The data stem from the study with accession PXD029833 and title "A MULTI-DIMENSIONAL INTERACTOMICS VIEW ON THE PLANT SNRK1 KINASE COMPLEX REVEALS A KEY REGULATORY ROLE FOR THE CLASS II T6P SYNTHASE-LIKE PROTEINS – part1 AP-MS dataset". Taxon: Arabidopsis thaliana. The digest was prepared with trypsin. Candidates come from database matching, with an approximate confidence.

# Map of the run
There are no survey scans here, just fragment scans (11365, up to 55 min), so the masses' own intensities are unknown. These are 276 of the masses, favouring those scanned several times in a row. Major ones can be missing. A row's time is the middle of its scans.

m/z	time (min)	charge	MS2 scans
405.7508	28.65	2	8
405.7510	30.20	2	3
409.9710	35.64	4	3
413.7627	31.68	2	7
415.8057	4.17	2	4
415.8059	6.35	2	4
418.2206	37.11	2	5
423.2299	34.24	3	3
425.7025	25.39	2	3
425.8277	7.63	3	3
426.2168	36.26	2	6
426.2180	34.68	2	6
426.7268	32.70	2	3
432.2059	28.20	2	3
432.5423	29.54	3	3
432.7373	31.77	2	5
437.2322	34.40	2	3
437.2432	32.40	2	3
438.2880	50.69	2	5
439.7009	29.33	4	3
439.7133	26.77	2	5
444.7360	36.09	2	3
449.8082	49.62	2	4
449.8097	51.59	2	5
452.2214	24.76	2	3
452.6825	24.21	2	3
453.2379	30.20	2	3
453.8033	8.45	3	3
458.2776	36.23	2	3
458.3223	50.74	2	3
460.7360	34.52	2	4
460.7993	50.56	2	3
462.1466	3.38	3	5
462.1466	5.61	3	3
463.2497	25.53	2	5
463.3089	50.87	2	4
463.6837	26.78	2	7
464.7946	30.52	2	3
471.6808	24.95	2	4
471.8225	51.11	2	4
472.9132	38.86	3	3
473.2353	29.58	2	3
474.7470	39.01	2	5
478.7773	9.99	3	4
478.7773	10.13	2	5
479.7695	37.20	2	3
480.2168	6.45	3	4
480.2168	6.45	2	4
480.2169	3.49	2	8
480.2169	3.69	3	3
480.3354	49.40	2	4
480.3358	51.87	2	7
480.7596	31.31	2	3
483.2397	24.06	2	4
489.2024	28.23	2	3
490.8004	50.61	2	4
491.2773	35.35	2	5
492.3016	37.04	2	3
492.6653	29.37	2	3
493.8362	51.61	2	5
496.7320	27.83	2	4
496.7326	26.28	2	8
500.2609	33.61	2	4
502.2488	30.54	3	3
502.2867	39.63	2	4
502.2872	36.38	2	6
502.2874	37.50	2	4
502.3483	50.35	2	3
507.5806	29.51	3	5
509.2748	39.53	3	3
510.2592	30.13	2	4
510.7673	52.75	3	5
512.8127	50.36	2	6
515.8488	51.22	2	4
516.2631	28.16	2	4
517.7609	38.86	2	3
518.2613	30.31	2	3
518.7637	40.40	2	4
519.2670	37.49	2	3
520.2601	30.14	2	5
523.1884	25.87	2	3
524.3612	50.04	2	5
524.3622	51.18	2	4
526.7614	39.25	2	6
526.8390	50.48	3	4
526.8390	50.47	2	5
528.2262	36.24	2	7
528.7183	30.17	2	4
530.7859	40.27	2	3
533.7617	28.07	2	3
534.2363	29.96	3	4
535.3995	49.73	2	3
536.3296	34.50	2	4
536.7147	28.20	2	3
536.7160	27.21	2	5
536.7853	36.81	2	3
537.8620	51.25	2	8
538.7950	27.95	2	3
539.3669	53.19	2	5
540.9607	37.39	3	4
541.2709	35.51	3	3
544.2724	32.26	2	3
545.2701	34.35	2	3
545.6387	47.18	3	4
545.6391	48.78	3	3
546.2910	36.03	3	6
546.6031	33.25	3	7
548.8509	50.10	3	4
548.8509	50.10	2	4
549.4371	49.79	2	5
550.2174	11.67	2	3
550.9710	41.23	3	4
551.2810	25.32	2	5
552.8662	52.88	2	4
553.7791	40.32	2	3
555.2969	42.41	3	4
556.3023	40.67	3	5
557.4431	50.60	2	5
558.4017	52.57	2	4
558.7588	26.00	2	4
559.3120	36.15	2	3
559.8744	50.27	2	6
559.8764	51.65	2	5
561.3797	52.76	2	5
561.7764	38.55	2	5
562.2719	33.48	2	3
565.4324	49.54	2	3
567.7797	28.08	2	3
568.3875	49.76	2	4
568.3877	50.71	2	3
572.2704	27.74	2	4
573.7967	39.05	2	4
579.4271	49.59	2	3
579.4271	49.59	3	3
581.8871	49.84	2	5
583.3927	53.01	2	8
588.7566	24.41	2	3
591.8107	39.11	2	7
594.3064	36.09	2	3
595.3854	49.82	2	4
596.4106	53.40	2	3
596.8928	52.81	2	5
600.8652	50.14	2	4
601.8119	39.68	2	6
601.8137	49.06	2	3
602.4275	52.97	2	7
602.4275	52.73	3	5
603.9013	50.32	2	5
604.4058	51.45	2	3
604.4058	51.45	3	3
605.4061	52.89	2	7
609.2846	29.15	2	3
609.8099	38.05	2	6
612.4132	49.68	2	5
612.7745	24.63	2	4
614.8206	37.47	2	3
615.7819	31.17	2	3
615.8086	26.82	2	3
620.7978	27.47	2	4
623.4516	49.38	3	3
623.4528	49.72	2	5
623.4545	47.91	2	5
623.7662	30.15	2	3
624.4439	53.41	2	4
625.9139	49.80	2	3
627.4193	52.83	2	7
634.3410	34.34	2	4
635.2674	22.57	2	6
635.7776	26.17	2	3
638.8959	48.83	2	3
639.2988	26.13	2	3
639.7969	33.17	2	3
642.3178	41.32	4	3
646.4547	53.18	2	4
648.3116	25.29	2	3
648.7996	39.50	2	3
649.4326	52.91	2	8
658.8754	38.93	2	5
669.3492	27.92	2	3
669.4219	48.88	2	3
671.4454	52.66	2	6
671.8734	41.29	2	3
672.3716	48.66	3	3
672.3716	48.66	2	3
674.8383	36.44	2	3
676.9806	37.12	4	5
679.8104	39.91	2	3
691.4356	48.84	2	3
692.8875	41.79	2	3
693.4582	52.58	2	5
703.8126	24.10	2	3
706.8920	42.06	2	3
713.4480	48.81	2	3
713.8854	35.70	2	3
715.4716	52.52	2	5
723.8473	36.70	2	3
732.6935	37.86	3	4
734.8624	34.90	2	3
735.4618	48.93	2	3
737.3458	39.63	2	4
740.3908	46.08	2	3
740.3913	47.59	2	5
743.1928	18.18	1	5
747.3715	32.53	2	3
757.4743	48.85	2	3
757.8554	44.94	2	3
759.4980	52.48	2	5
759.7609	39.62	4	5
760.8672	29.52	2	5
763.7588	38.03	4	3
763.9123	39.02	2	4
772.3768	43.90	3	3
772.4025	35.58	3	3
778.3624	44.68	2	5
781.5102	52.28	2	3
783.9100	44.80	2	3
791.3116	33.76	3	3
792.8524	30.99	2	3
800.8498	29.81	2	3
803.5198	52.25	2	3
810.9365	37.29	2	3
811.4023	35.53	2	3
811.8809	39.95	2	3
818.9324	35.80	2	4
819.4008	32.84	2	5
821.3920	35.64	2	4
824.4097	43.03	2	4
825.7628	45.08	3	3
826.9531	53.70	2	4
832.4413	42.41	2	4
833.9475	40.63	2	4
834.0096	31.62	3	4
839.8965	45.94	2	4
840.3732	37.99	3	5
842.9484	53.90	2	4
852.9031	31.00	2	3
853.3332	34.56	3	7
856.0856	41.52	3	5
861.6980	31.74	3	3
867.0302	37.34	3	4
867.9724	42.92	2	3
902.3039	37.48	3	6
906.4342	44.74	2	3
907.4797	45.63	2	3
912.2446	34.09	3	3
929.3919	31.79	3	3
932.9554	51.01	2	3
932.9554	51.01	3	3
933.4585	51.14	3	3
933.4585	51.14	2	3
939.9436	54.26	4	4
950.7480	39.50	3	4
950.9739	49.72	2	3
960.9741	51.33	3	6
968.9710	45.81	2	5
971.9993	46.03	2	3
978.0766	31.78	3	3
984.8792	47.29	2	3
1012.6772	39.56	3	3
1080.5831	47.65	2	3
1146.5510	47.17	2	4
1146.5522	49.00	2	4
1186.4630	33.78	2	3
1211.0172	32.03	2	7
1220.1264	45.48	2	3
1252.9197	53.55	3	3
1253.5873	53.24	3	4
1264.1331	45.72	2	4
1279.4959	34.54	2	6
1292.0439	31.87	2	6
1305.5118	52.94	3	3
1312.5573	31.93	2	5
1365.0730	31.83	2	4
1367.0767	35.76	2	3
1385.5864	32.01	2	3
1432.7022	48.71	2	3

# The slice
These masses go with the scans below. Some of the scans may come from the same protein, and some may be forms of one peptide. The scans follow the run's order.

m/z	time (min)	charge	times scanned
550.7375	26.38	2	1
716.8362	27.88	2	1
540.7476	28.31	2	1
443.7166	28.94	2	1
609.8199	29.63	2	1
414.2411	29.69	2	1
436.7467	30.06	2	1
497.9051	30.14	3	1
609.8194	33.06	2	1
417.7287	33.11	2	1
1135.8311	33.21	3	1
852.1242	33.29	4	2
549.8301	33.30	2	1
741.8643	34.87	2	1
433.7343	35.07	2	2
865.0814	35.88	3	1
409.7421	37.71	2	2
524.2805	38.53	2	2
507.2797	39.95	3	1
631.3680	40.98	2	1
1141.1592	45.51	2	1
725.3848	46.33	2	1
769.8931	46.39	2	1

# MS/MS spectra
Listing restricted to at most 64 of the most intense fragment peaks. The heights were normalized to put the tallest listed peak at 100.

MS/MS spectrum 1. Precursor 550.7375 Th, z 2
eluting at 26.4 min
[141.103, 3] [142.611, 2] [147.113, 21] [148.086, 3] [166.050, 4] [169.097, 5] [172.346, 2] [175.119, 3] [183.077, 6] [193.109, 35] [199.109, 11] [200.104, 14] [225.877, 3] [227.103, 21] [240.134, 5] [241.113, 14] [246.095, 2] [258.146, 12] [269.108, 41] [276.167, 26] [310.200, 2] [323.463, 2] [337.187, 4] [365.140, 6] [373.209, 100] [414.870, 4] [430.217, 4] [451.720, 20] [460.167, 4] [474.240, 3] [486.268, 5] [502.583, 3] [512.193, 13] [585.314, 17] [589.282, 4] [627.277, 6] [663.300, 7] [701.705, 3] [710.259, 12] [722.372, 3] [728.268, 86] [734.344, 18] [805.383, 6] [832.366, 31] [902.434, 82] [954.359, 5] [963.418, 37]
Potential peptides:
#1 HMNETDPEK: 99%
Peak annotations:
[141.103, 3][none] [142.611, 2][none] [147.113, 21][y1] [148.086, 3][none] [166.050, 4][none] [169.097, 5][none] [172.346, 2][none] [175.119, 3][none] [183.077, 6][none] [193.109, 35][none] [199.109, 11][internal-PE-CO] [200.104, 14][none] [225.877, 3][none] [227.103, 21][internal-PE] [240.134, 5][none] [241.113, 14][a2] [246.095, 2][none] [258.146, 12][y2-H2O] [269.108, 41][b2] [276.167, 26][none] [310.200, 2][none] [323.463, 2][none] [337.187, 4][none] [365.140, 6][b3-H2O] [373.209, 100][y3] [414.870, 4][none] [430.217, 4][none] [451.720, 20][none] [460.167, 4][internal-NETD] [474.240, 3][none] [486.268, 5][none] [502.583, 3][none] [512.193, 13][b4] [585.314, 17][none] [589.282, 4][y5] [627.277, 6][none] [663.300, 7][none] [701.705, 3][none] [710.259, 12][b6-H2O] [722.372, 3][none] [728.268, 86][b6] [734.344, 18][none] [805.383, 6][none] [832.366, 31][y7] [902.434, 82][none] [954.359, 5][b8] [963.418, 37][y8]

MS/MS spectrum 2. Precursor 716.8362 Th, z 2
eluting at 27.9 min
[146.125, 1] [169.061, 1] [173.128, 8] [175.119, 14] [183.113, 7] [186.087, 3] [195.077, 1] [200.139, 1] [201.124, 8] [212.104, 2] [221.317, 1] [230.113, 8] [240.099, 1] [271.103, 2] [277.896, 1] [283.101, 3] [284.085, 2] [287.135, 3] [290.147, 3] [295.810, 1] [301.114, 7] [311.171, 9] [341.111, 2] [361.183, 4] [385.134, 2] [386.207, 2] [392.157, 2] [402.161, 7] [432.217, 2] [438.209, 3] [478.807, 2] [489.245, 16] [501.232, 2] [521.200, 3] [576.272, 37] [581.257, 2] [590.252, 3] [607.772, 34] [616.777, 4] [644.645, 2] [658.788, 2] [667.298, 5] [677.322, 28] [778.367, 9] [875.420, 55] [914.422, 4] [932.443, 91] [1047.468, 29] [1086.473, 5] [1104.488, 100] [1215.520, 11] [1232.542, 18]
Potential peptides:
#1 VTQGDGPTTSGAADR: 99%
Peak annotations:
[146.125, 1][none] [169.061, 1][none] [173.128, 8][a2] [175.119, 14][y1] [183.113, 7][b2-H2O] [186.087, 3][internal-QG] [195.077, 1][none] [200.139, 1][none] [201.124, 8][b2] [212.104, 2][internal-TQ-H2O] [221.317, 1][none] [230.113, 8][internal-TQ] [240.099, 1][none] [271.103, 2][none] [277.896, 1][none] [283.101, 3][none] [284.085, 2][none] [287.135, 3][internal-TQG] [290.147, 3][y2] [295.810, 1][none] [301.114, 7][internal-QGD] [311.171, 9][b3-H2O] [341.111, 2][none] [361.183, 4][y3] [385.134, 2][none] [386.207, 2][b4] [392.157, 2][none] [402.161, 7][internal-TQGD] [432.217, 2][y4] [438.209, 3][y9++] [478.807, 2][none] [489.245, 16][y5] [501.232, 2][b5] [521.200, 3][none] [576.272, 37][y6] [581.257, 2][none] [590.252, 3][none] [607.772, 34][y13-H2O++] [616.777, 4][y13++] [644.645, 2][none] [658.788, 2][y14-NH3++] [667.298, 5][y14++] [677.322, 28][y7] [778.367, 9][y8] [875.420, 55][y9] [914.422, 4][y10-H2O] [932.443, 91][y10] [1047.468, 29][y11] [1086.473, 5][y12-H2O] [1104.488, 100][y12] [1215.520, 11][y13-NH3] [1232.542, 18][y13]

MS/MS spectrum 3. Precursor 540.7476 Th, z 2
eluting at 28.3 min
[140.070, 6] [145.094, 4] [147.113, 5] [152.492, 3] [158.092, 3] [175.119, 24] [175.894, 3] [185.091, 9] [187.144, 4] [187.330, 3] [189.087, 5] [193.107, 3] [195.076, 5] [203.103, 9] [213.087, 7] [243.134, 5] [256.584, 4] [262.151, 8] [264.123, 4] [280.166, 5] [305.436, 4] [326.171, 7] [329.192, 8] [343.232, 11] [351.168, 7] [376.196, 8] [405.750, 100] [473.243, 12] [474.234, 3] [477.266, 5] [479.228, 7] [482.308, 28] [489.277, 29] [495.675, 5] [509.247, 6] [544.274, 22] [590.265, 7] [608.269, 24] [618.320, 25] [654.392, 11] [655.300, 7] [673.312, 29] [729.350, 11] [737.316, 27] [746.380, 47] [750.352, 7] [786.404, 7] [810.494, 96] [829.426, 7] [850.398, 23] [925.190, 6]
Potential peptides:
#1 ETLEEQGM(ox)K: 99%
Peak annotations:
[140.070, 6][none] [145.094, 4][none] [147.113, 5][y1] [152.492, 3][none] [158.092, 3][none] [175.119, 24][none] [175.894, 3][none] [185.091, 9][none] [187.144, 4][none] [187.330, 3][none] [189.087, 5][none] [193.107, 3][none] [195.076, 5][none] [203.103, 9][a2] [213.087, 7][b2-H2O] [243.134, 5][none] [256.584, 4][none] [262.151, 8][none] [264.123, 4][none] [280.166, 5][none] [305.436, 4][none] [326.171, 7][b3-H2O] [329.192, 8][none] [343.232, 11][none] [351.168, 7][y3] [376.196, 8][none] [405.750, 100][none] [473.243, 12][none] [474.234, 3][none] [477.266, 5][none] [479.228, 7][y4] [482.308, 28][none] [489.277, 29][none] [495.675, 5][none] [509.247, 6][none] [544.274, 22][y5-CH4SO] [590.265, 7][y5-H2O] [608.269, 24][y5] [618.320, 25][none] [654.392, 11][none] [655.300, 7][none] [673.312, 29][y6-CH4SO] [729.350, 11][none] [737.316, 27][y6] [746.380, 47][none] [750.352, 7][none] [786.404, 7][y7-CH4SO] [810.494, 96][none] [829.426, 7][none] [850.398, 23][y7] [925.190, 6][none]

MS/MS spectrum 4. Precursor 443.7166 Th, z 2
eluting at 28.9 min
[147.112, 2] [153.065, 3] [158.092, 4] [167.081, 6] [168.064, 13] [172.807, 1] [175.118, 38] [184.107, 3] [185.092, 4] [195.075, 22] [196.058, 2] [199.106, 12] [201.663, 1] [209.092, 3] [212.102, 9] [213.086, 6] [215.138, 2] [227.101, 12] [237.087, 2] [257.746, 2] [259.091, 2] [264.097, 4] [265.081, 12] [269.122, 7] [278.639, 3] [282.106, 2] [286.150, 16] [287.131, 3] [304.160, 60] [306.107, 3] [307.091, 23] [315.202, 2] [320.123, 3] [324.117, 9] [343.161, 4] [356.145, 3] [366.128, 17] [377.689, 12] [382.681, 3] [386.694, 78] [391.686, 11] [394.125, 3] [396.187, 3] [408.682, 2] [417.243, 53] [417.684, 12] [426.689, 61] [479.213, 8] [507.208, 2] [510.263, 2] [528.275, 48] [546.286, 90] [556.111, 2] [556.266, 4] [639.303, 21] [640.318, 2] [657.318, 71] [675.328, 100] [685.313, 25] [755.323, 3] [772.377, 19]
Potential peptides:
#1 NPEEIER: 99%
Peak annotations:
[147.112, 2][none] [153.065, 3][none] [158.092, 4][y1-NH3] [167.081, 6][none] [168.064, 13][none] [172.807, 1][none] [175.118, 38][y1] [184.107, 3][a2] [185.092, 4][none] [195.075, 22][b2-NH3] [196.058, 2][none] [199.106, 12][internal-PE-CO] [201.663, 1][none] [209.092, 3][internal-PE-H2O] [212.102, 9][b2] [213.086, 6][none] [215.138, 2][none] [227.101, 12][internal-PE] [237.087, 2][none] [257.746, 2][none] [259.091, 2][internal-EE] [264.097, 4][none] [265.081, 12][none] [269.122, 7][none] [278.639, 3][none] [282.106, 2][none] [286.150, 16][y2-H2O] [287.131, 3][y2-NH3] [304.160, 60][y2] [306.107, 3][none] [307.091, 23][none] [315.202, 2][none] [320.123, 3][none] [324.117, 9][b3-NH3] [343.161, 4][none] [356.145, 3][internal-PEE] [366.128, 17][none] [377.689, 12][y6-H2O++] [382.681, 3][none] [386.694, 78][y6++] [391.686, 11][none] [394.125, 3][none] [396.187, 3][none] [408.682, 2][none] [417.243, 53][y3] [417.684, 12][none] [426.689, 61][none] [479.213, 8][none] [507.208, 2][none] [510.263, 2][none] [528.275, 48][y4-H2O] [546.286, 90][y4] [556.111, 2][none] [556.266, 4][none] [639.303, 21][none] [640.318, 2][none] [657.318, 71][y5-H2O] [675.328, 100][y5] [685.313, 25][none] [755.323, 3][none] [772.377, 19][y6]

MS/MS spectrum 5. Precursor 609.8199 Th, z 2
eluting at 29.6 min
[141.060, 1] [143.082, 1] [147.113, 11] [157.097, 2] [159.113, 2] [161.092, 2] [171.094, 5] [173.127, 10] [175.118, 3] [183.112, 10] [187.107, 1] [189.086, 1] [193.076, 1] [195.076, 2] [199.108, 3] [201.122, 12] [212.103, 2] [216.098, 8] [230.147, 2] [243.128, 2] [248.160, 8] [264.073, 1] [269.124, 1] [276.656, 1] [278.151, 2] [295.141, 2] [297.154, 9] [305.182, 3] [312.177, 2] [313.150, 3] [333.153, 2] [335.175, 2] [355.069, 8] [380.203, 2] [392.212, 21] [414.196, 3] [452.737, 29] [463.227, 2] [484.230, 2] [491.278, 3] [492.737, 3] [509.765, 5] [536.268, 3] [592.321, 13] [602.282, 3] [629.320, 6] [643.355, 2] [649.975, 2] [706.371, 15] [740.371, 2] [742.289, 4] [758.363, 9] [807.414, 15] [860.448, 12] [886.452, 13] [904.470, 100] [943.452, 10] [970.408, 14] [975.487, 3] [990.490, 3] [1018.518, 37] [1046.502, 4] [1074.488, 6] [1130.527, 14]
Potential peptides:
#1 VTNPTNTVSGTK: 99%
Peak annotations:
[141.060, 1][none] [143.082, 1][none] [147.113, 11][y1] [157.097, 2][none] [159.113, 2][internal-VS-CO] [161.092, 2][none] [171.094, 5][none] [173.127, 10][a2] [175.118, 3][none] [183.112, 10][b2-H2O] [187.107, 1][internal-VS] [189.086, 1][none] [193.076, 1][none] [195.076, 2][none] [199.108, 3][internal-PT] [201.122, 12][b2] [212.103, 2][internal-NP] [216.098, 8][internal-TN] [230.147, 2][y2-H2O] [243.128, 2][none] [248.160, 8][y2] [264.073, 1][none] [269.124, 1][none] [276.656, 1][none] [278.151, 2][none] [295.141, 2][internal-TNP-H2O] [297.154, 9][b3-H2O] [305.182, 3][y3] [312.177, 2][none] [313.150, 3][internal-TNP] [333.153, 2][none] [335.175, 2][none] [355.069, 8][none] [380.203, 2][none] [392.212, 21][y4] [414.196, 3][internal-TNPT] [452.737, 29][y9++] [463.227, 2][none] [484.230, 2][none] [491.278, 3][y5] [492.737, 3][none] [509.765, 5][y10++] [536.268, 3][none] [592.321, 13][y6] [602.282, 3][none] [629.320, 6][none] [643.355, 2][none] [649.975, 2][none] [706.371, 15][y7] [740.371, 2][none] [742.289, 4][none] [758.363, 9][none] [807.414, 15][y8] [860.448, 12][none] [886.452, 13][y9-H2O] [904.470, 100][y9] [943.452, 10][none] [970.408, 14][none] [975.487, 3][none] [990.490, 3][none] [1018.518, 37][y10] [1046.502, 4][none] [1074.488, 6][none] [1130.527, 14][none]

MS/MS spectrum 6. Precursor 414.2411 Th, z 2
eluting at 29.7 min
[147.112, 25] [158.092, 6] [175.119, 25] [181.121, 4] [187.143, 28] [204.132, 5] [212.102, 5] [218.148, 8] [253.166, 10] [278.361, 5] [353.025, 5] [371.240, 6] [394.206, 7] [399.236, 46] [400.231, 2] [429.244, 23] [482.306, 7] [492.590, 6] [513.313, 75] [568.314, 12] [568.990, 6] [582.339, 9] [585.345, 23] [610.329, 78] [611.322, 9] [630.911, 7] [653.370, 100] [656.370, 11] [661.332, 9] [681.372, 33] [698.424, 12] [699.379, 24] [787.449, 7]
Potential peptides:
#1 (ac)-SLRPNAK: 99%
Peak annotations:
[147.112, 25][y1] [158.092, 6][none] [175.119, 25][none] [181.121, 4][none] [187.143, 28][none] [204.132, 5][none] [212.102, 5][internal-PN] [218.148, 8][y2] [253.166, 10][none] [278.361, 5][none] [353.025, 5][none] [371.240, 6][a3] [394.206, 7][none] [399.236, 46][b3] [400.231, 2][none] [429.244, 23][y4] [482.306, 7][none] [492.590, 6][none] [513.313, 75][none] [568.314, 12][y5-NH3] [568.990, 6][none] [582.339, 9][none] [585.345, 23][y5] [610.329, 78][b5] [611.322, 9][none] [630.911, 7][none] [653.370, 100][a6] [656.370, 11][none] [661.332, 9][none] [681.372, 33][b6] [698.424, 12][y6] [699.379, 24][none] [787.449, 7][none]

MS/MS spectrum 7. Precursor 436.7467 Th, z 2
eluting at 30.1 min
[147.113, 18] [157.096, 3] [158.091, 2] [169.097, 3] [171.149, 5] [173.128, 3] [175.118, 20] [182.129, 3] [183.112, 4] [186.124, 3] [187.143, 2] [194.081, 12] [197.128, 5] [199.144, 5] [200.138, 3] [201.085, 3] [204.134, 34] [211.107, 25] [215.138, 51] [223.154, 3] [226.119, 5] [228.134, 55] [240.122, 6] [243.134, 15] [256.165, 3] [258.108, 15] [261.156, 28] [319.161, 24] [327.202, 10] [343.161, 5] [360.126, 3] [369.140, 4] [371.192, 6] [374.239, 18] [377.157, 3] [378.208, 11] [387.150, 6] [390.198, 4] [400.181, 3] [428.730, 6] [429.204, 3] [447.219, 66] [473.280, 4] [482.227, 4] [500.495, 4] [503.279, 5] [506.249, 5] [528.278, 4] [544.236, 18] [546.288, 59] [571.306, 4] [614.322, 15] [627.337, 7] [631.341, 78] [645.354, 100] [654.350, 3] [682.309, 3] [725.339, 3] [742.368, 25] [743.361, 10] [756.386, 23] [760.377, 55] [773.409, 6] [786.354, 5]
Potential peptides:
#1 VQVVGADGK: 99%
Peak annotations:
[147.113, 18][y1] [157.096, 3][internal-VG] [158.091, 2][none] [169.097, 3][none] [171.149, 5][internal-VV-CO] [173.128, 3][none] [175.118, 20][none] [182.129, 3][none] [183.112, 4][none] [186.124, 3][y2-H2O] [187.143, 2][none] [194.081, 12][none] [197.128, 5][none] [199.144, 5][internal-VV] [200.138, 3][a2] [201.085, 3][none] [204.134, 34][y2] [211.107, 25][b2-NH3] [215.138, 51][none] [223.154, 3][none] [226.119, 5][none] [228.134, 55][b2] [240.122, 6][none] [243.134, 15][none] [256.165, 3][internal-VVG] [258.108, 15][none] [261.156, 28][none] [319.161, 24][y3] [327.202, 10][b3] [343.161, 5][internal-VGAD] [360.126, 3][none] [369.140, 4][none] [371.192, 6][none] [374.239, 18][none] [377.157, 3][none] [378.208, 11][y8-H2O++] [387.150, 6][none] [390.198, 4][y4] [400.181, 3][none] [428.730, 6][none] [429.204, 3][y5-H2O] [447.219, 66][y5] [473.280, 4][none] [482.227, 4][none] [500.495, 4][none] [503.279, 5][none] [506.249, 5][none] [528.278, 4][y6-H2O] [544.236, 18][none] [546.288, 59][y6] [571.306, 4][none] [614.322, 15][none] [627.337, 7][none] [631.341, 78][none] [645.354, 100][y7] [654.350, 3][none] [682.309, 3][none] [725.339, 3][none] [742.368, 25][none] [743.361, 10][none] [756.386, 23][y8-NH3] [760.377, 55][none] [773.409, 6][y8] [786.354, 5][none]

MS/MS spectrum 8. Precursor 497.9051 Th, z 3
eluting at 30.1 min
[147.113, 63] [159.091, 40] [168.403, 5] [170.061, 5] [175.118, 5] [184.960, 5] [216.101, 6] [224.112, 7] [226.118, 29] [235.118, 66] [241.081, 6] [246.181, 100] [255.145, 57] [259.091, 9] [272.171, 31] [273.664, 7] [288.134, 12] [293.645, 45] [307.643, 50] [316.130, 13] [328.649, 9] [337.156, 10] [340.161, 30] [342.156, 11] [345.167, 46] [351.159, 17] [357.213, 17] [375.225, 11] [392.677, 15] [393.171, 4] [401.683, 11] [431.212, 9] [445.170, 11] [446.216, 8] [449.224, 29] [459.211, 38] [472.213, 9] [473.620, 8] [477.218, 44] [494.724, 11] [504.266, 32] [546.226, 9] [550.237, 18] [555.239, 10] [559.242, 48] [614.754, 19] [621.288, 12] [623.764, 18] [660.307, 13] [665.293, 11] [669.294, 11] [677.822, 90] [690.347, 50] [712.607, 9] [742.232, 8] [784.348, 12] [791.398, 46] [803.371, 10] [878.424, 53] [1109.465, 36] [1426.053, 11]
Potential peptides:
#1 HPQNHSTWEEVK: 99%
Peak annotations:
[147.113, 63][y1] [159.091, 40][immonium W] [168.403, 5][none] [170.061, 5][none] [175.118, 5][none] [184.960, 5][none] [216.101, 6][none] [224.112, 7][none] [226.118, 29][internal-PQ] [235.118, 66][b2] [241.081, 6][internal-EE-H2O] [246.181, 100][y2] [255.145, 57][none] [259.091, 9][internal-EE] [272.171, 31][none] [273.664, 7][none] [288.134, 12][internal-TW] [293.645, 45][none] [307.643, 50][b5++] [316.130, 13][internal-WE] [328.649, 9][none] [337.156, 10][none] [340.161, 30][internal-PQN] [342.156, 11][b6-H2O++] [345.167, 46][b3-H2O] [351.159, 17][b6++] [357.213, 17][y3-H2O] [375.225, 11][y3] [392.677, 15][b7-H2O++] [393.171, 4][b7-NH3++] [401.683, 11][b7++] [431.212, 9][none] [445.170, 11][internal-WEE] [446.216, 8][none] [449.224, 29][a4] [459.211, 38][b4-H2O] [472.213, 9][none] [473.620, 8][none] [477.218, 44][b4] [494.724, 11][b8++] [504.266, 32][y4] [546.226, 9][none] [550.237, 18][b9-H2O++] [555.239, 10][none] [559.242, 48][b9++] [614.754, 19][b10-H2O++] [621.288, 12][none] [623.764, 18][b10++] [660.307, 13][none] [665.293, 11][none] [669.294, 11][none] [677.822, 90][y11++] [690.347, 50][y5] [712.607, 9][none] [742.232, 8][none] [784.348, 12][b7-H2O] [791.398, 46][y6] [803.371, 10][none] [878.424, 53][y7] [1109.465, 36][none] [1426.053, 11][none]

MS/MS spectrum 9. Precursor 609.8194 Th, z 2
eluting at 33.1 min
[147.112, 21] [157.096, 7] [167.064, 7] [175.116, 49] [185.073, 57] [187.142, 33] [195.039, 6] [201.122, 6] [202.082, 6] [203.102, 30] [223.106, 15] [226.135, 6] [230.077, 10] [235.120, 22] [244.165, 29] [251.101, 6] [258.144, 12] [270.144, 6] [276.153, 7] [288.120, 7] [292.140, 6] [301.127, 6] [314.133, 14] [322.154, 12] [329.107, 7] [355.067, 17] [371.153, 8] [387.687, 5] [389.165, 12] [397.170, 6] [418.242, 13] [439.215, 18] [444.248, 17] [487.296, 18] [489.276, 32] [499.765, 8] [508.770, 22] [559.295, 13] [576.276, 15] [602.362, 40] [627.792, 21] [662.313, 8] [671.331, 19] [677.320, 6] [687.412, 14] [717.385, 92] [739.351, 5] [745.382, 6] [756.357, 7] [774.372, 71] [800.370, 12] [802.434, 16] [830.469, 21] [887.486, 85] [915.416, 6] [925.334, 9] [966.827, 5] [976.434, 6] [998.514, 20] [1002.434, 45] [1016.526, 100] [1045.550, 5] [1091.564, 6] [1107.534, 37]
Potential peptides:
#1 TTEGIDLAKDR: 99%
Peak annotations:
[147.112, 21][none] [157.096, 7][none] [167.064, 7][none] [175.116, 49][y1] [185.073, 57][none] [187.142, 33][none] [195.039, 6][none] [201.122, 6][none] [202.082, 6][none] [203.102, 30][b2] [223.106, 15][none] [226.135, 6][none] [230.077, 10][none] [235.120, 22][none] [244.165, 29][none] [251.101, 6][none] [258.144, 12][none] [270.144, 6][none] [276.153, 7][none] [288.120, 7][internal-TEG] [292.140, 6][none] [301.127, 6][none] [314.133, 14][b3-H2O] [322.154, 12][none] [329.107, 7][none] [355.067, 17][none] [371.153, 8][b4-H2O] [387.687, 5][none] [389.165, 12][b4] [397.170, 6][none] [418.242, 13][y3] [439.215, 18][none] [444.248, 17][y8++] [487.296, 18][none] [489.276, 32][y4] [499.765, 8][y9-H2O++] [508.770, 22][y9++] [559.295, 13][y10++] [576.276, 15][none] [602.362, 40][y5] [627.792, 21][none] [662.313, 8][none] [671.331, 19][none] [677.320, 6][none] [687.412, 14][none] [717.385, 92][y6] [739.351, 5][none] [745.382, 6][none] [756.357, 7][none] [774.372, 71][none] [800.370, 12][none] [802.434, 16][none] [830.469, 21][y7] [887.486, 85][y8] [915.416, 6][none] [925.334, 9][none] [966.827, 5][none] [976.434, 6][none] [998.514, 20][y9-H2O] [1002.434, 45][none] [1016.526, 100][y9] [1045.550, 5][none] [1091.564, 6][none] [1107.534, 37][none]

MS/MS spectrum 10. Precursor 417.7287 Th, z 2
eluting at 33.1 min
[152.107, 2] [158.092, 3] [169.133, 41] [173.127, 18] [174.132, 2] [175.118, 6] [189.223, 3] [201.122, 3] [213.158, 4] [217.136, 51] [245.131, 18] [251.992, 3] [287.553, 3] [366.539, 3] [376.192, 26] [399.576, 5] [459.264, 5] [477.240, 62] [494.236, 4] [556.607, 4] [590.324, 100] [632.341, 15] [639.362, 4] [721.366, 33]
Potential peptides:
#1 IMITGSGR: 99%
Peak annotations:
[152.107, 2][none] [158.092, 3][y1-NH3] [169.133, 41][none] [173.127, 18][none] [174.132, 2][none] [175.118, 6][y1] [189.223, 3][none] [201.122, 3][none] [213.158, 4][none] [217.136, 51][a2] [245.131, 18][b2] [251.992, 3][none] [287.553, 3][none] [366.539, 3][none] [376.192, 26][y4] [399.576, 5][none] [459.264, 5][b4] [477.240, 62][y5] [494.236, 4][none] [556.607, 4][none] [590.324, 100][y6] [632.341, 15][none] [639.362, 4][none] [721.366, 33][y7]

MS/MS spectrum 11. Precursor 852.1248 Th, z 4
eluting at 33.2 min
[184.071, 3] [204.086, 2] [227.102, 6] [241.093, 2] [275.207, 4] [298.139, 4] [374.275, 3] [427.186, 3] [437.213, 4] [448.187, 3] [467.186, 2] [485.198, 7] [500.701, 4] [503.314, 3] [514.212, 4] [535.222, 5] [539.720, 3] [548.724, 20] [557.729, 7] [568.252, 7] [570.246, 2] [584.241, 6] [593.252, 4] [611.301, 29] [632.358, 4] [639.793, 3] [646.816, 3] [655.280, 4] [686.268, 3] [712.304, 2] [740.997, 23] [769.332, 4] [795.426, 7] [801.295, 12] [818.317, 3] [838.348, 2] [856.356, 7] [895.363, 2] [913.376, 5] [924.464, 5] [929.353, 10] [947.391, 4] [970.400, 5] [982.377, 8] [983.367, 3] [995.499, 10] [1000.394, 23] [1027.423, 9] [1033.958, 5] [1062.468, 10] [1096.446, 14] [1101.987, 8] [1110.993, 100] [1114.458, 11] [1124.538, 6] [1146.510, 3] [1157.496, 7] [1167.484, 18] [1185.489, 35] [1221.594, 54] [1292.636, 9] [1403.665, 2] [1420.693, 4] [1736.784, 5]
Potential peptides:
#1 IGEHMSGGSGGGSAPGGGSEGGSDQAPEAEYEEVKK: 99%
Peak annotations:
[184.071, 3][none] [204.086, 2][none] [227.102, 6][internal-PE] [241.093, 2][none] [275.207, 4][y2] [298.139, 4][internal-APE] [374.275, 3][y3] [427.186, 3][none] [437.213, 4][b4] [448.187, 3][b10-H2O++] [467.186, 2][none] [485.198, 7][internal-PGGGSE] [500.701, 4][none] [503.314, 3][y4] [514.212, 4][b12++] [535.222, 5][none] [539.720, 3][none] [548.724, 20][b13-H2O++] [557.729, 7][b13++] [568.252, 7][b5] [570.246, 2][none] [584.241, 6][b14-H2O++] [593.252, 4][b14++] [611.301, 29][y10++] [632.358, 4][y5] [639.793, 3][none] [646.816, 3][y11++] [655.280, 4][b6] [686.268, 3][none] [712.304, 2][b7] [740.997, 23][y22+++] [769.332, 4][b8] [795.426, 7][y6] [801.295, 12][none] [818.317, 3][none] [838.348, 2][b9-H2O] [856.356, 7][b9] [895.363, 2][b10-H2O] [913.376, 5][b10] [924.464, 5][y7] [929.353, 10][none] [947.391, 4][none] [970.400, 5][b11] [982.377, 8][none] [983.367, 3][none] [995.499, 10][y8] [1000.394, 23][none] [1027.423, 9][b12] [1033.958, 5][y20++] [1062.468, 10][y21++] [1096.446, 14][b13-H2O] [1101.987, 8][y22-H2O++] [1110.993, 100][y22++] [1114.458, 11][b13] [1124.538, 6][y9] [1146.510, 3][y23++] [1157.496, 7][a14] [1167.484, 18][b14-H2O] [1185.489, 35][b14] [1221.594, 54][y10] [1292.636, 9][y11] [1403.665, 2][y12-NH3] [1420.693, 4][y12] [1736.784, 5][y16]

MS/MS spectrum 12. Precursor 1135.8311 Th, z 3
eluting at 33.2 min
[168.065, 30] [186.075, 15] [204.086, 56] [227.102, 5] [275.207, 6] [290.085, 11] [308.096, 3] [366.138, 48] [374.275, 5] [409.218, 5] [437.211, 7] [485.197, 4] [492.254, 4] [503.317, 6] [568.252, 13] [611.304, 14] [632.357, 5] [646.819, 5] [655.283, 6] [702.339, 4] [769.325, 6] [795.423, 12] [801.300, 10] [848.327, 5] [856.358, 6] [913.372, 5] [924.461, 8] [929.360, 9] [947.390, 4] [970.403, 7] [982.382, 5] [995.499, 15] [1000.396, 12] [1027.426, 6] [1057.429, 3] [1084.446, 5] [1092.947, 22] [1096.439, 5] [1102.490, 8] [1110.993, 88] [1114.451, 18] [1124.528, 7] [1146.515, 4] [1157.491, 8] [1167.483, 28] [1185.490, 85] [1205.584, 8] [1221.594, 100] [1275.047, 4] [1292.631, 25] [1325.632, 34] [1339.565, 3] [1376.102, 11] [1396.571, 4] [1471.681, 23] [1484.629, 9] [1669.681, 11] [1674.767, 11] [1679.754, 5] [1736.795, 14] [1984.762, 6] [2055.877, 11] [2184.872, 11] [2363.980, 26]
Same neutral mass as scan 11, at another charge and at about the same time. The peaks in common include scan 11's y9, y10, y10++, y11, y11++, y16, y22++ and y23++.
Potential peptides:
#1 IGEHMSGGSGGGSAPGGGSEGGSDQAPEAEYEEVKK: 99%
Peak annotations:
[168.065, 30][none] [186.075, 15][none] [204.086, 56][none] [227.102, 5][internal-PE] [275.207, 6][y2] [290.085, 11][none] [308.096, 3][none] [366.138, 48][none] [374.275, 5][y3] [409.218, 5][a4] [437.211, 7][b4] [485.197, 4][internal-PGGGSE] [492.254, 4][none] [503.317, 6][y4] [568.252, 13][b5] [611.304, 14][y10++] [632.357, 5][y5] [646.819, 5][y11++] [655.283, 6][b6] [702.339, 4][y12-NH3++] [769.325, 6][b8] [795.423, 12][y6] [801.300, 10][none] [848.327, 5][none] [856.358, 6][b9] [913.372, 5][b10] [924.461, 8][y7] [929.360, 9][none] [947.390, 4][none] [970.403, 7][b11] [982.382, 5][none] [995.499, 15][y8] [1000.396, 12][none] [1027.426, 6][b12] [1057.429, 3][b25++] [1084.446, 5][none] [1092.947, 22][b26++] [1096.439, 5][b13-H2O] [1102.490, 8][y22-NH3++] [1110.993, 88][y22++] [1114.451, 18][b13] [1124.528, 7][y9] [1146.515, 4][y23++] [1157.491, 8][a14] [1167.483, 28][b14-H2O] [1185.490, 85][b14] [1205.584, 8][none] [1221.594, 100][y10] [1275.047, 4][none] [1292.631, 25][y11] [1325.632, 34][none] [1339.565, 3][b16] [1376.102, 11][y30++] [1396.571, 4][b17] [1471.681, 23][none] [1484.629, 9][none] [1669.681, 11][b20] [1674.767, 11][none] [1679.754, 5][y15] [1736.795, 14][y16] [1984.762, 6][none] [2055.877, 11][none] [2184.872, 11][b26] [2363.980, 26][none]

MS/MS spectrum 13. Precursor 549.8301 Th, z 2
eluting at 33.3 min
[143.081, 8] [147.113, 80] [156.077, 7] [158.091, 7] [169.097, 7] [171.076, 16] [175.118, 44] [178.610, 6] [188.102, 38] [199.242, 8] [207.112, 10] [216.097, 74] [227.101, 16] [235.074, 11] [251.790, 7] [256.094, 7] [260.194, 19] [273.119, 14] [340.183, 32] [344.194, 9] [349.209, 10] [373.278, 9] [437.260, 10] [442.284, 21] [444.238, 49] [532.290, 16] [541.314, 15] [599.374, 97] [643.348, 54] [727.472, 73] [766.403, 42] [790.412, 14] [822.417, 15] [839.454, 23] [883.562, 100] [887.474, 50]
Potential peptides:
#1 NTGVKPEILK: 99%
Peak annotations:
[143.081, 8][none] [147.113, 80][y1] [156.077, 7][none] [158.091, 7][none] [169.097, 7][none] [171.076, 16][none] [175.118, 44][none] [178.610, 6][none] [188.102, 38][a2] [199.242, 8][none] [207.112, 10][none] [216.097, 74][b2] [227.101, 16][internal-PE] [235.074, 11][none] [251.790, 7][none] [256.094, 7][b3-NH3] [260.194, 19][y2] [273.119, 14][b3] [340.183, 32][internal-PEI] [344.194, 9][none] [349.209, 10][none] [373.278, 9][y3] [437.260, 10][none] [442.284, 21][y8++] [444.238, 49][none] [532.290, 16][none] [541.314, 15][prec-NH3++] [599.374, 97][y5] [643.348, 54][none] [727.472, 73][y6] [766.403, 42][none] [790.412, 14][none] [822.417, 15][none] [839.454, 23][b8] [883.562, 100][y8] [887.474, 50][none]

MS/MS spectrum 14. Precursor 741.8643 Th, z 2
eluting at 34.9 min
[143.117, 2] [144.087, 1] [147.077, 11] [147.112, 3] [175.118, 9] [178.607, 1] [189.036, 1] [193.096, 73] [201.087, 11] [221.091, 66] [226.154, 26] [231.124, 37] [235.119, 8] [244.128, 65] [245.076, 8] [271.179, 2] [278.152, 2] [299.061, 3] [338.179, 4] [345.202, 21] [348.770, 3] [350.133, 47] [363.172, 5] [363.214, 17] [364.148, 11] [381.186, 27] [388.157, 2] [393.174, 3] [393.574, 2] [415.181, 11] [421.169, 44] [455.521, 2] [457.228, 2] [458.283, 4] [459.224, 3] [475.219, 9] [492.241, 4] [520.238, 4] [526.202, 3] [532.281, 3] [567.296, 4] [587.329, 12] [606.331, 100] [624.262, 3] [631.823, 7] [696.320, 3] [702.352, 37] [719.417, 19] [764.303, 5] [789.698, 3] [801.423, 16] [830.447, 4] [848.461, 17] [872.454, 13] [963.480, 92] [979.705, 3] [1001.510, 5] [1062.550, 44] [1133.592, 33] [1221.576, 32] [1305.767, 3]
Potential peptides:
#1 GYEAVDEIPKHPQ: 99%
Peak annotations:
[143.117, 2][none] [144.087, 1][none] [147.077, 11][y1] [147.112, 3][none] [175.118, 9][none] [178.607, 1][none] [189.036, 1][none] [193.096, 73][a2] [201.087, 11][internal-EA] [221.091, 66][b2] [226.154, 26][internal-PK] [231.124, 37][none] [235.119, 8][internal-HP] [244.128, 65][y2] [245.076, 8][internal-DE] [271.179, 2][none] [278.152, 2][none] [299.061, 3][none] [338.179, 4][none] [345.202, 21][none] [348.770, 3][none] [350.133, 47][b3] [363.172, 5][none] [363.214, 17][internal-PKH] [364.148, 11][internal-YEA] [381.186, 27][y3] [388.157, 2][none] [393.174, 3][a4] [393.574, 2][none] [415.181, 11][internal-EAVD] [421.169, 44][b4] [455.521, 2][none] [457.228, 2][internal-VDEI] [458.283, 4][none] [459.224, 3][none] [475.219, 9][none] [492.241, 4][a5] [520.238, 4][b5] [526.202, 3][none] [532.281, 3][none] [567.296, 4][y10++] [587.329, 12][none] [606.331, 100][y5] [624.262, 3][none] [631.823, 7][y11++] [696.320, 3][none] [702.352, 37][none] [719.417, 19][y6] [764.303, 5][b7] [789.698, 3][none] [801.423, 16][none] [830.447, 4][y7-H2O] [848.461, 17][y7] [872.454, 13][none] [963.480, 92][y8] [979.705, 3][none] [1001.510, 5][none] [1062.550, 44][y9] [1133.592, 33][y10] [1221.576, 32][b11-H2O] [1305.767, 3][none]

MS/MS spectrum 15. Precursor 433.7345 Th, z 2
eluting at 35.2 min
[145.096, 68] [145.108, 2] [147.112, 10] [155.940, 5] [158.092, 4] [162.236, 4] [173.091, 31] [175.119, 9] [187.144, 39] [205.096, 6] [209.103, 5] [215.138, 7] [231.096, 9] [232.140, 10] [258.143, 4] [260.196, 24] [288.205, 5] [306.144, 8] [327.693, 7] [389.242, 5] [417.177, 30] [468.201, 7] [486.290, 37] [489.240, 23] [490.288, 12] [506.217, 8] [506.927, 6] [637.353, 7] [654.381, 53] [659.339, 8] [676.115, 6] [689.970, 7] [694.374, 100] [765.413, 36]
Potential peptides:
#1 TAGFTEIK: 99%
Peak annotations:
[145.096, 68][a2] [145.108, 2][none] [147.112, 10][y1] [155.940, 5][none] [158.092, 4][none] [162.236, 4][none] [173.091, 31][b2] [175.119, 9][none] [187.144, 39][none] [205.096, 6][internal-GF] [209.103, 5][none] [215.138, 7][none] [231.096, 9][internal-TE] [232.140, 10][none] [258.143, 4][none] [260.196, 24][y2] [288.205, 5][none] [306.144, 8][internal-GFT] [327.693, 7][none] [389.242, 5][y3] [417.177, 30][none] [468.201, 7][none] [486.290, 37][none] [489.240, 23][none] [490.288, 12][y4] [506.217, 8][none] [506.927, 6][none] [637.353, 7][y5] [654.381, 53][none] [659.339, 8][none] [676.115, 6][none] [689.970, 7][none] [694.374, 100][y6] [765.413, 36][y7]

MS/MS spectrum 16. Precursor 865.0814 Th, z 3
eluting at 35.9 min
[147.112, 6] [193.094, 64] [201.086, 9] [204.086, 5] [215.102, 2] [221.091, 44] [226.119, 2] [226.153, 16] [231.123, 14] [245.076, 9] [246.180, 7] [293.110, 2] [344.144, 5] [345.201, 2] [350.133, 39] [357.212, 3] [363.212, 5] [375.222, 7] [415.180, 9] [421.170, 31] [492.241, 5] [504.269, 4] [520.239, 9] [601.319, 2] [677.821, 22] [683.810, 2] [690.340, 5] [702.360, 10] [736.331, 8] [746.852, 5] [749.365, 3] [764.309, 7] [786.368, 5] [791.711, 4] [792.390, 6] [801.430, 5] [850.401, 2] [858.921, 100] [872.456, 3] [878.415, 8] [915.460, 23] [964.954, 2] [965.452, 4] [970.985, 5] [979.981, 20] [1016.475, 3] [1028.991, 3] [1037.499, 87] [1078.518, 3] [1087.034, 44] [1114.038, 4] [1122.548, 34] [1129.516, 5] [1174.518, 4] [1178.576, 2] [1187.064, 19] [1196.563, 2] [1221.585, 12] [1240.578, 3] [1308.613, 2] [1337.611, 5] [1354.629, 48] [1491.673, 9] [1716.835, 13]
Compared with scan 8, the neutral mass is about 1101.53 Da heavier. Recurring here: scan 8's y1, y2, y3, y4, y5, y7 and y11++. Moved by the same mass, divided by the ion's charge: that scan's b10++ to 1174.518 (b20++ here).
Potential peptides:
#1 GYEAVDEIPKHPQNHSTWEEVK: 99%
Peak annotations:
[147.112, 6][y1] [193.094, 64][a2] [201.086, 9][internal-EA] [204.086, 5][none] [215.102, 2][internal-VD] [221.091, 44][b2] [226.119, 2][internal-PQ] [226.153, 16][internal-PK] [231.123, 14][none] [245.076, 9][internal-DE] [246.180, 7][y2] [293.110, 2][internal-YE] [344.144, 5][internal-VDE] [345.201, 2][none] [350.133, 39][b3] [357.212, 3][y3-H2O] [363.212, 5][internal-PKH] [375.222, 7][y3] [415.180, 9][internal-EAVD] [421.170, 31][b4] [492.241, 5][a5] [504.269, 4][y4] [520.239, 9][b5] [601.319, 2][none] [677.821, 22][y11++] [683.810, 2][none] [690.340, 5][y5] [702.360, 10][internal-PKHPQN] [736.331, 8][none] [746.852, 5][none] [749.365, 3][none] [764.309, 7][b7] [786.368, 5][none] [791.711, 4][y20+++] [792.390, 6][none] [801.430, 5][none] [850.401, 2][y14-NH3++] [858.921, 100][y14++] [872.456, 3][none] [878.415, 8][y7] [915.460, 23][y15++] [964.954, 2][none] [965.452, 4][none] [970.985, 5][y16-H2O++] [979.981, 20][y16++] [1016.475, 3][none] [1028.991, 3][y17-NH3++] [1037.499, 87][y17++] [1078.518, 3][y18-NH3++] [1087.034, 44][y18++] [1114.038, 4][y19-NH3++] [1122.548, 34][y19++] [1129.516, 5][y9] [1174.518, 4][b20++] [1178.576, 2][y20-NH3++] [1187.064, 19][y20++] [1196.563, 2][none] [1221.585, 12][b11-H2O] [1240.578, 3][none] [1308.613, 2][none] [1337.611, 5][y11-NH3] [1354.629, 48][y11] [1491.673, 9][y12] [1716.835, 13][y14]

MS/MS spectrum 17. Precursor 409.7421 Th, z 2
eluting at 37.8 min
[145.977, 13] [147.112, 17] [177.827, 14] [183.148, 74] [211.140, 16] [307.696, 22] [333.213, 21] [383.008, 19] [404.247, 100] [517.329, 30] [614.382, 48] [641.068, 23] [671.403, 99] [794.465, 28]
Potential peptides:
#1 FGPIASVK: 99%
Peak annotations:
[145.977, 13][none] [147.112, 17][y1] [177.827, 14][none] [183.148, 74][none] [211.140, 16][none] [307.696, 22][y6++] [333.213, 21][y3] [383.008, 19][none] [404.247, 100][y4] [517.329, 30][y5] [614.382, 48][y6] [641.068, 23][none] [671.403, 99][y7] [794.465, 28][none]

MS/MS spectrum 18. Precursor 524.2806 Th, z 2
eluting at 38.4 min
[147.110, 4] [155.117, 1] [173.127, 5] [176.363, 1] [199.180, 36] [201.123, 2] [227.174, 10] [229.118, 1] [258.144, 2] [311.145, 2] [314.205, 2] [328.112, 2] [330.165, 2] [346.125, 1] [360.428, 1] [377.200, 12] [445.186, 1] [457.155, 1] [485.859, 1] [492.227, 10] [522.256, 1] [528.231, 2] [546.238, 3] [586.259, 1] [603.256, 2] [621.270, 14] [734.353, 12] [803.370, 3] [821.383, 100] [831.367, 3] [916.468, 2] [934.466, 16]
Potential peptides:
#1 LLSLEDTEK: 99%
Peak annotations:
[147.110, 4][y1] [155.117, 1][none] [173.127, 5][internal-LS-CO] [176.363, 1][none] [199.180, 36][a2] [201.123, 2][internal-LS] [227.174, 10][b2] [229.118, 1][none] [258.144, 2][y2-H2O] [311.145, 2][none] [314.205, 2][b3] [328.112, 2][internal-EDT-H2O] [330.165, 2][internal-SLE] [346.125, 1][internal-EDT] [360.428, 1][none] [377.200, 12][y3] [445.186, 1][none] [457.155, 1][none] [485.859, 1][none] [492.227, 10][y4] [522.256, 1][none] [528.231, 2][none] [546.238, 3][none] [586.259, 1][none] [603.256, 2][y5-H2O] [621.270, 14][y5] [734.353, 12][y6] [803.370, 3][y7-H2O] [821.383, 100][y7] [831.367, 3][none] [916.468, 2][none] [934.466, 16][y8]

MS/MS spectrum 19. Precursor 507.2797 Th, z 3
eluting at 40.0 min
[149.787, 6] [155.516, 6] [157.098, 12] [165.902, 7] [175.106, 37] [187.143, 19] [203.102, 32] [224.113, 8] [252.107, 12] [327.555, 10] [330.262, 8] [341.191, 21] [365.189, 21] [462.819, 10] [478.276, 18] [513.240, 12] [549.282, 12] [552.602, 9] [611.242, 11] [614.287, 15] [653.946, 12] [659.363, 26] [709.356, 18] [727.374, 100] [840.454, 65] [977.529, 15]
Potential peptides:
#1 TTLLNHILTGDHGK: 99%
Peak annotations:
[149.787, 6][none] [155.516, 6][none] [157.098, 12][none] [165.902, 7][none] [175.106, 37][a2] [187.143, 19][none] [203.102, 32][b2] [224.113, 8][internal-NH-CO] [252.107, 12][internal-NH] [327.555, 10][none] [330.262, 8][none] [341.191, 21][y3] [365.189, 21][internal-LNH] [462.819, 10][none] [478.276, 18][internal-LLNH] [513.240, 12][y5] [549.282, 12][none] [552.602, 9][none] [611.242, 11][none] [614.287, 15][y6] [653.946, 12][none] [659.363, 26][y12++] [709.356, 18][y7-H2O] [727.374, 100][y7] [840.454, 65][y8] [977.529, 15][none]

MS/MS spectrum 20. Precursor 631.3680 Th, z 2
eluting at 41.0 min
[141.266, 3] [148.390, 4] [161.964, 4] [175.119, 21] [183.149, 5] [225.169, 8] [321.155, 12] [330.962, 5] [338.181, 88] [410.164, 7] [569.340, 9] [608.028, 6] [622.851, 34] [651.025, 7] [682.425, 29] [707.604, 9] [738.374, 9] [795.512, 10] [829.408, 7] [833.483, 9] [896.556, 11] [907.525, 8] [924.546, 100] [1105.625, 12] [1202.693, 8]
Potential peptides:
#1 RIEVALIEYR: 99%
Peak annotations:
[141.266, 3][none] [148.390, 4][none] [161.964, 4][none] [175.119, 21][y1] [183.149, 5][none] [225.169, 8][none] [321.155, 12][y2-NH3] [330.962, 5][none] [338.181, 88][y2] [410.164, 7][none] [569.340, 9][b5] [608.028, 6][none] [622.851, 34][prec-NH3++] [651.025, 7][none] [682.425, 29][b6] [707.604, 9][none] [738.374, 9][none] [795.512, 10][b7] [829.408, 7][none] [833.483, 9][none] [896.556, 11][a8] [907.525, 8][b8-NH3] [924.546, 100][b8] [1105.625, 12][y9] [1202.693, 8][none]

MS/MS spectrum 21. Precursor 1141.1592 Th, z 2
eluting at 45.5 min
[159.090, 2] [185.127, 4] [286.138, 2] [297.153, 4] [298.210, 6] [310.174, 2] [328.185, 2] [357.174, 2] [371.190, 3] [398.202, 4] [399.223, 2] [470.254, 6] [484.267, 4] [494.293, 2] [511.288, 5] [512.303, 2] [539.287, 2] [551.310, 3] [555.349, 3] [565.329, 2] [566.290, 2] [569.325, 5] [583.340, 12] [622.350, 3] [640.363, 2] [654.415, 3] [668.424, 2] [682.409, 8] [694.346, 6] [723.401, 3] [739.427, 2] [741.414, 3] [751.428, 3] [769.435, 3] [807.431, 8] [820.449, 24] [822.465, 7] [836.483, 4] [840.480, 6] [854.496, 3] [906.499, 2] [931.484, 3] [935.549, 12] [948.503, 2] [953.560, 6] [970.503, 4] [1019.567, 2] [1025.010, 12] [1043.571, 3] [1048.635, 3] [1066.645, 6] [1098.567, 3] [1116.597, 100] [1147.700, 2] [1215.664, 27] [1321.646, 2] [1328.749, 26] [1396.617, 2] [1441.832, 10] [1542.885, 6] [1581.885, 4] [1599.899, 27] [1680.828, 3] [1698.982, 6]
Potential peptides:
#1 ALLVDAVGTLLVPAQPTAQIYK: 99%
Peak annotations:
[159.090, 2][none] [185.127, 4][b2] [286.138, 2][internal-VDA] [297.153, 4][internal-PAQ] [298.210, 6][b3] [310.174, 2][y2] [328.185, 2][internal-LVD] [357.174, 2][none] [371.190, 3][none] [398.202, 4][internal-AQPT] [399.223, 2][internal-LVDA] [470.254, 6][none] [484.267, 4][none] [494.293, 2][b5-H2O] [511.288, 5][none] [512.303, 2][b5] [539.287, 2][none] [551.310, 3][y4] [555.349, 3][a6] [565.329, 2][b6-H2O] [566.290, 2][internal-PAQPTA] [569.325, 5][none] [583.340, 12][b6] [622.350, 3][y5] [640.363, 2][none] [654.415, 3][a7] [668.424, 2][none] [682.409, 8][b7] [694.346, 6][none] [723.401, 3][y6] [739.427, 2][b8] [741.414, 3][none] [751.428, 3][none] [769.435, 3][none] [807.431, 8][none] [820.449, 24][y7] [822.465, 7][b9-H2O] [836.483, 4][none] [840.480, 6][b9] [854.496, 3][none] [906.499, 2][none] [931.484, 3][y8-NH3] [935.549, 12][b10-H2O] [948.503, 2][y8] [953.560, 6][b10] [970.503, 4][none] [1019.567, 2][none] [1025.010, 12][none] [1043.571, 3][none] [1048.635, 3][b11-H2O] [1066.645, 6][b11] [1098.567, 3][none] [1116.597, 100][y10] [1147.700, 2][b12-H2O] [1215.664, 27][y11] [1321.646, 2][none] [1328.749, 26][y12] [1396.617, 2][none] [1441.832, 10][y13] [1542.885, 6][y14] [1581.885, 4][y15-H2O] [1599.899, 27][y15] [1680.828, 3][none] [1698.982, 6][y16]

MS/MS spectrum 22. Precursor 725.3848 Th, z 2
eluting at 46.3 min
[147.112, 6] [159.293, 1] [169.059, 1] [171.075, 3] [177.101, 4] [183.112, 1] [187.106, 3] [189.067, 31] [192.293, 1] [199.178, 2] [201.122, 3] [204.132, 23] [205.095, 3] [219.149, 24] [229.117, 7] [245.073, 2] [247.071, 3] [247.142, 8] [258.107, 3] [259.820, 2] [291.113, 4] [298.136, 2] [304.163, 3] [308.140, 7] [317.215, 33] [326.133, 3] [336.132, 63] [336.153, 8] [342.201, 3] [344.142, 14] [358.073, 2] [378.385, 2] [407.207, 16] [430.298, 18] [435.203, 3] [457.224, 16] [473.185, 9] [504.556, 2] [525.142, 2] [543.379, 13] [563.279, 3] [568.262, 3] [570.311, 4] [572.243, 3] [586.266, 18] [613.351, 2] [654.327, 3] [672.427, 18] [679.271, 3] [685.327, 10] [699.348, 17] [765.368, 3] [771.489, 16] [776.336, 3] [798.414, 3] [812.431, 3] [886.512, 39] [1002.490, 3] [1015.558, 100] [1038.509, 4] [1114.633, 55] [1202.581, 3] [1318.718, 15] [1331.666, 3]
Potential peptides:
#1 MGFVEDVELILGK: 99%
Peak annotations:
[147.112, 6][y1] [159.293, 1][none] [169.059, 1][none] [171.075, 3][none] [177.101, 4][internal-GF-CO] [183.112, 1][none] [187.106, 3][y2-NH3] [189.067, 31][b2] [192.293, 1][none] [199.178, 2][none] [201.122, 3][internal-VE-CO] [204.132, 23][y2] [205.095, 3][internal-GF] [219.149, 24][internal-FV-CO] [229.117, 7][internal-VE] [245.073, 2][internal-ED] [247.071, 3][none] [247.142, 8][internal-FV] [258.107, 3][none] [259.820, 2][none] [291.113, 4][none] [298.136, 2][none] [304.163, 3][internal-GFV] [308.140, 7][a3] [317.215, 33][y3] [326.133, 3][internal-VED-H2O] [336.132, 63][b3] [336.153, 8][none] [342.201, 3][internal-VEL] [344.142, 14][internal-VED] [358.073, 2][none] [378.385, 2][none] [407.207, 16][a4] [430.298, 18][y4] [435.203, 3][b4] [457.224, 16][internal-DVEL] [473.185, 9][internal-EDVE] [504.556, 2][none] [525.142, 2][none] [543.379, 13][y5] [563.279, 3][none] [568.262, 3][none] [570.311, 4][none] [572.243, 3][none] [586.266, 18][none] [613.351, 2][none] [654.327, 3][none] [672.427, 18][y6] [679.271, 3][b6] [685.327, 10][none] [699.348, 17][none] [765.368, 3][none] [771.489, 16][y7] [776.336, 3][none] [798.414, 3][none] [812.431, 3][none] [886.512, 39][y8] [1002.490, 3][none] [1015.558, 100][y9] [1038.509, 4][none] [1114.633, 55][y10] [1202.581, 3][none] [1318.718, 15][y12] [1331.666, 3][none]

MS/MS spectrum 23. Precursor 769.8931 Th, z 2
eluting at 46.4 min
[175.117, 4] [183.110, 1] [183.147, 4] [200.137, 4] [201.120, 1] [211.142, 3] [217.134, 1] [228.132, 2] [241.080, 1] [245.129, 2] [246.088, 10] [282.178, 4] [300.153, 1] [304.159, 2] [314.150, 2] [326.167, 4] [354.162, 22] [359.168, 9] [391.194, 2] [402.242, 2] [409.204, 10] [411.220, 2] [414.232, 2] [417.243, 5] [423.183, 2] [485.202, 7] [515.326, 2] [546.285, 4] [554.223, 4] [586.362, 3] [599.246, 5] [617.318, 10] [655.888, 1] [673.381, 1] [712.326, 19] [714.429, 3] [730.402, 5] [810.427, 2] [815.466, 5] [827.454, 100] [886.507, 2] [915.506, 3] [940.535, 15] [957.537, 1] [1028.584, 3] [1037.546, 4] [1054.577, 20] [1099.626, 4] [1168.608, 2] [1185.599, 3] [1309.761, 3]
Potential peptides:
#1 (pyro)-QELMNLPIAELER: 90%
Peak annotations:
[175.117, 4][y1] [183.110, 1][none] [183.147, 4][internal-LP-CO] [200.137, 4][internal-NL-CO] [201.120, 1][none] [211.142, 3][internal-LP] [217.134, 1][internal-LM-CO] [228.132, 2][internal-NL] [241.080, 1][b2] [245.129, 2][internal-LM] [246.088, 10][internal-MN] [282.178, 4][internal-PIA] [300.153, 1][none] [304.159, 2][y2] [314.150, 2][none] [326.167, 4][a3] [354.162, 22][b3] [359.168, 9][none] [391.194, 2][none] [402.242, 2][none] [409.204, 10][none] [411.220, 2][internal-PIAE] [414.232, 2][y7++] [417.243, 5][y3] [423.183, 2][none] [485.202, 7][b4] [515.326, 2][none] [546.285, 4][y4] [554.223, 4][none] [586.362, 3][none] [599.246, 5][b5] [617.318, 10][y5] [655.888, 1][none] [673.381, 1][none] [712.326, 19][b6] [714.429, 3][none] [730.402, 5][y6] [810.427, 2][y7-NH3] [815.466, 5][none] [827.454, 100][y7] [886.507, 2][none] [915.506, 3][none] [940.535, 15][y8] [957.537, 1][none] [1028.584, 3][none] [1037.546, 4][y9-NH3] [1054.577, 20][y9] [1099.626, 4][none] [1168.608, 2][none] [1185.599, 3][none] [1309.761, 3][none]

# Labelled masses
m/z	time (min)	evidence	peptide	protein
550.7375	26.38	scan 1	HMNETDPEK	hypothetical protein (A0A384L5T1)
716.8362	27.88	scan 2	VTQGDGPTTSGAADR	TSN1
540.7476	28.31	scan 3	ETLEEQGM(ox)K	RRC1
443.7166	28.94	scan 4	NPEEIER	RRC1
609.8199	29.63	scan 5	VTNPTNTVSGTK	HSP70-10
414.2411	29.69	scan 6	(ac)-SLRPNAK	IMPA2 (or a close relative)
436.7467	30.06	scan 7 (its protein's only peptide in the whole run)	VQVVGADGK	hypothetical protein (A0A7G2DV64) (rests on one peptide)
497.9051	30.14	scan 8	HPQNHSTWEEVK	RRC1
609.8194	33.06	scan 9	TTEGIDLAKDR	HSP70-10
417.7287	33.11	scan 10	IMITGSGR	RRC1
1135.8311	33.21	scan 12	IGEHMSGGSGGGSAPGGGSEGGSDQAPEAEYEEVKK	HSP70-10
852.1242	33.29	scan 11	IGEHMSGGSGGGSAPGGGSEGGSDQAPEAEYEEVKK	HSP70-10
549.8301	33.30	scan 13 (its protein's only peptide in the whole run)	NTGVKPEILK	2-oxoglutarate dehydrogenase, mitochondrial (A0A7G2FPY4) (rests on one peptide)
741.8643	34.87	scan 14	GYEAVDEIPKHPQ	RRC1
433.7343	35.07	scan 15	TAGFTEIK	RH7
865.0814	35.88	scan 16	GYEAVDEIPKHPQNHSTWEEVK	RRC1
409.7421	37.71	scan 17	FGPIASVK	RRC1 (or a close relative)
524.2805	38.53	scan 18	LLSLEDTEK	RRC1
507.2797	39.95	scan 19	TTLLNHILTGDHGK	a variant or close relative of CobW C-terminal domain-containing protein (A0A654ESB2)
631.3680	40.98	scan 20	RIEVALIEYR	RRC1
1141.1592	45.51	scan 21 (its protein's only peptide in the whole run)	ALLVDAVGTLLVPAQPTAQIYK	Haloacid dehalogenase-like hydrolase (HAD) superfamily protein (Q9ZVB6) (rests on one peptide)
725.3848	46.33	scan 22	MGFVEDVELILGK	RH7
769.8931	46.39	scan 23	(pyro)-QELMNLPIAELER	RRC1

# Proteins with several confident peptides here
- Scans 3, 4, 8, 10, 14, 16, 17, 18, 20 and 23: 10 peptides of Protein RRC1 (RRC1, Q9C5J3). These scans cover residues 202-209, 394-401, 629-641, 661-669, 672-693 and 801-826 of its 946 residues. 1 of the peptides could also come from a close relative.
- Scans 5, 9, 11 and 12: 3 peptides of Heat shock 70 kDa protein 10, mitochondrial (HSP70-10, Q9LDZ0). These scans cover residues 114-125, 295-305 and 647-682 of its 682 residues.
- Scans 15 and 22: 2 peptides of DEAD-box ATP-dependent RNA helicase 7 (RH7, Q39189). These scans cover residues 263-275 and 528-535 of its 671 residues.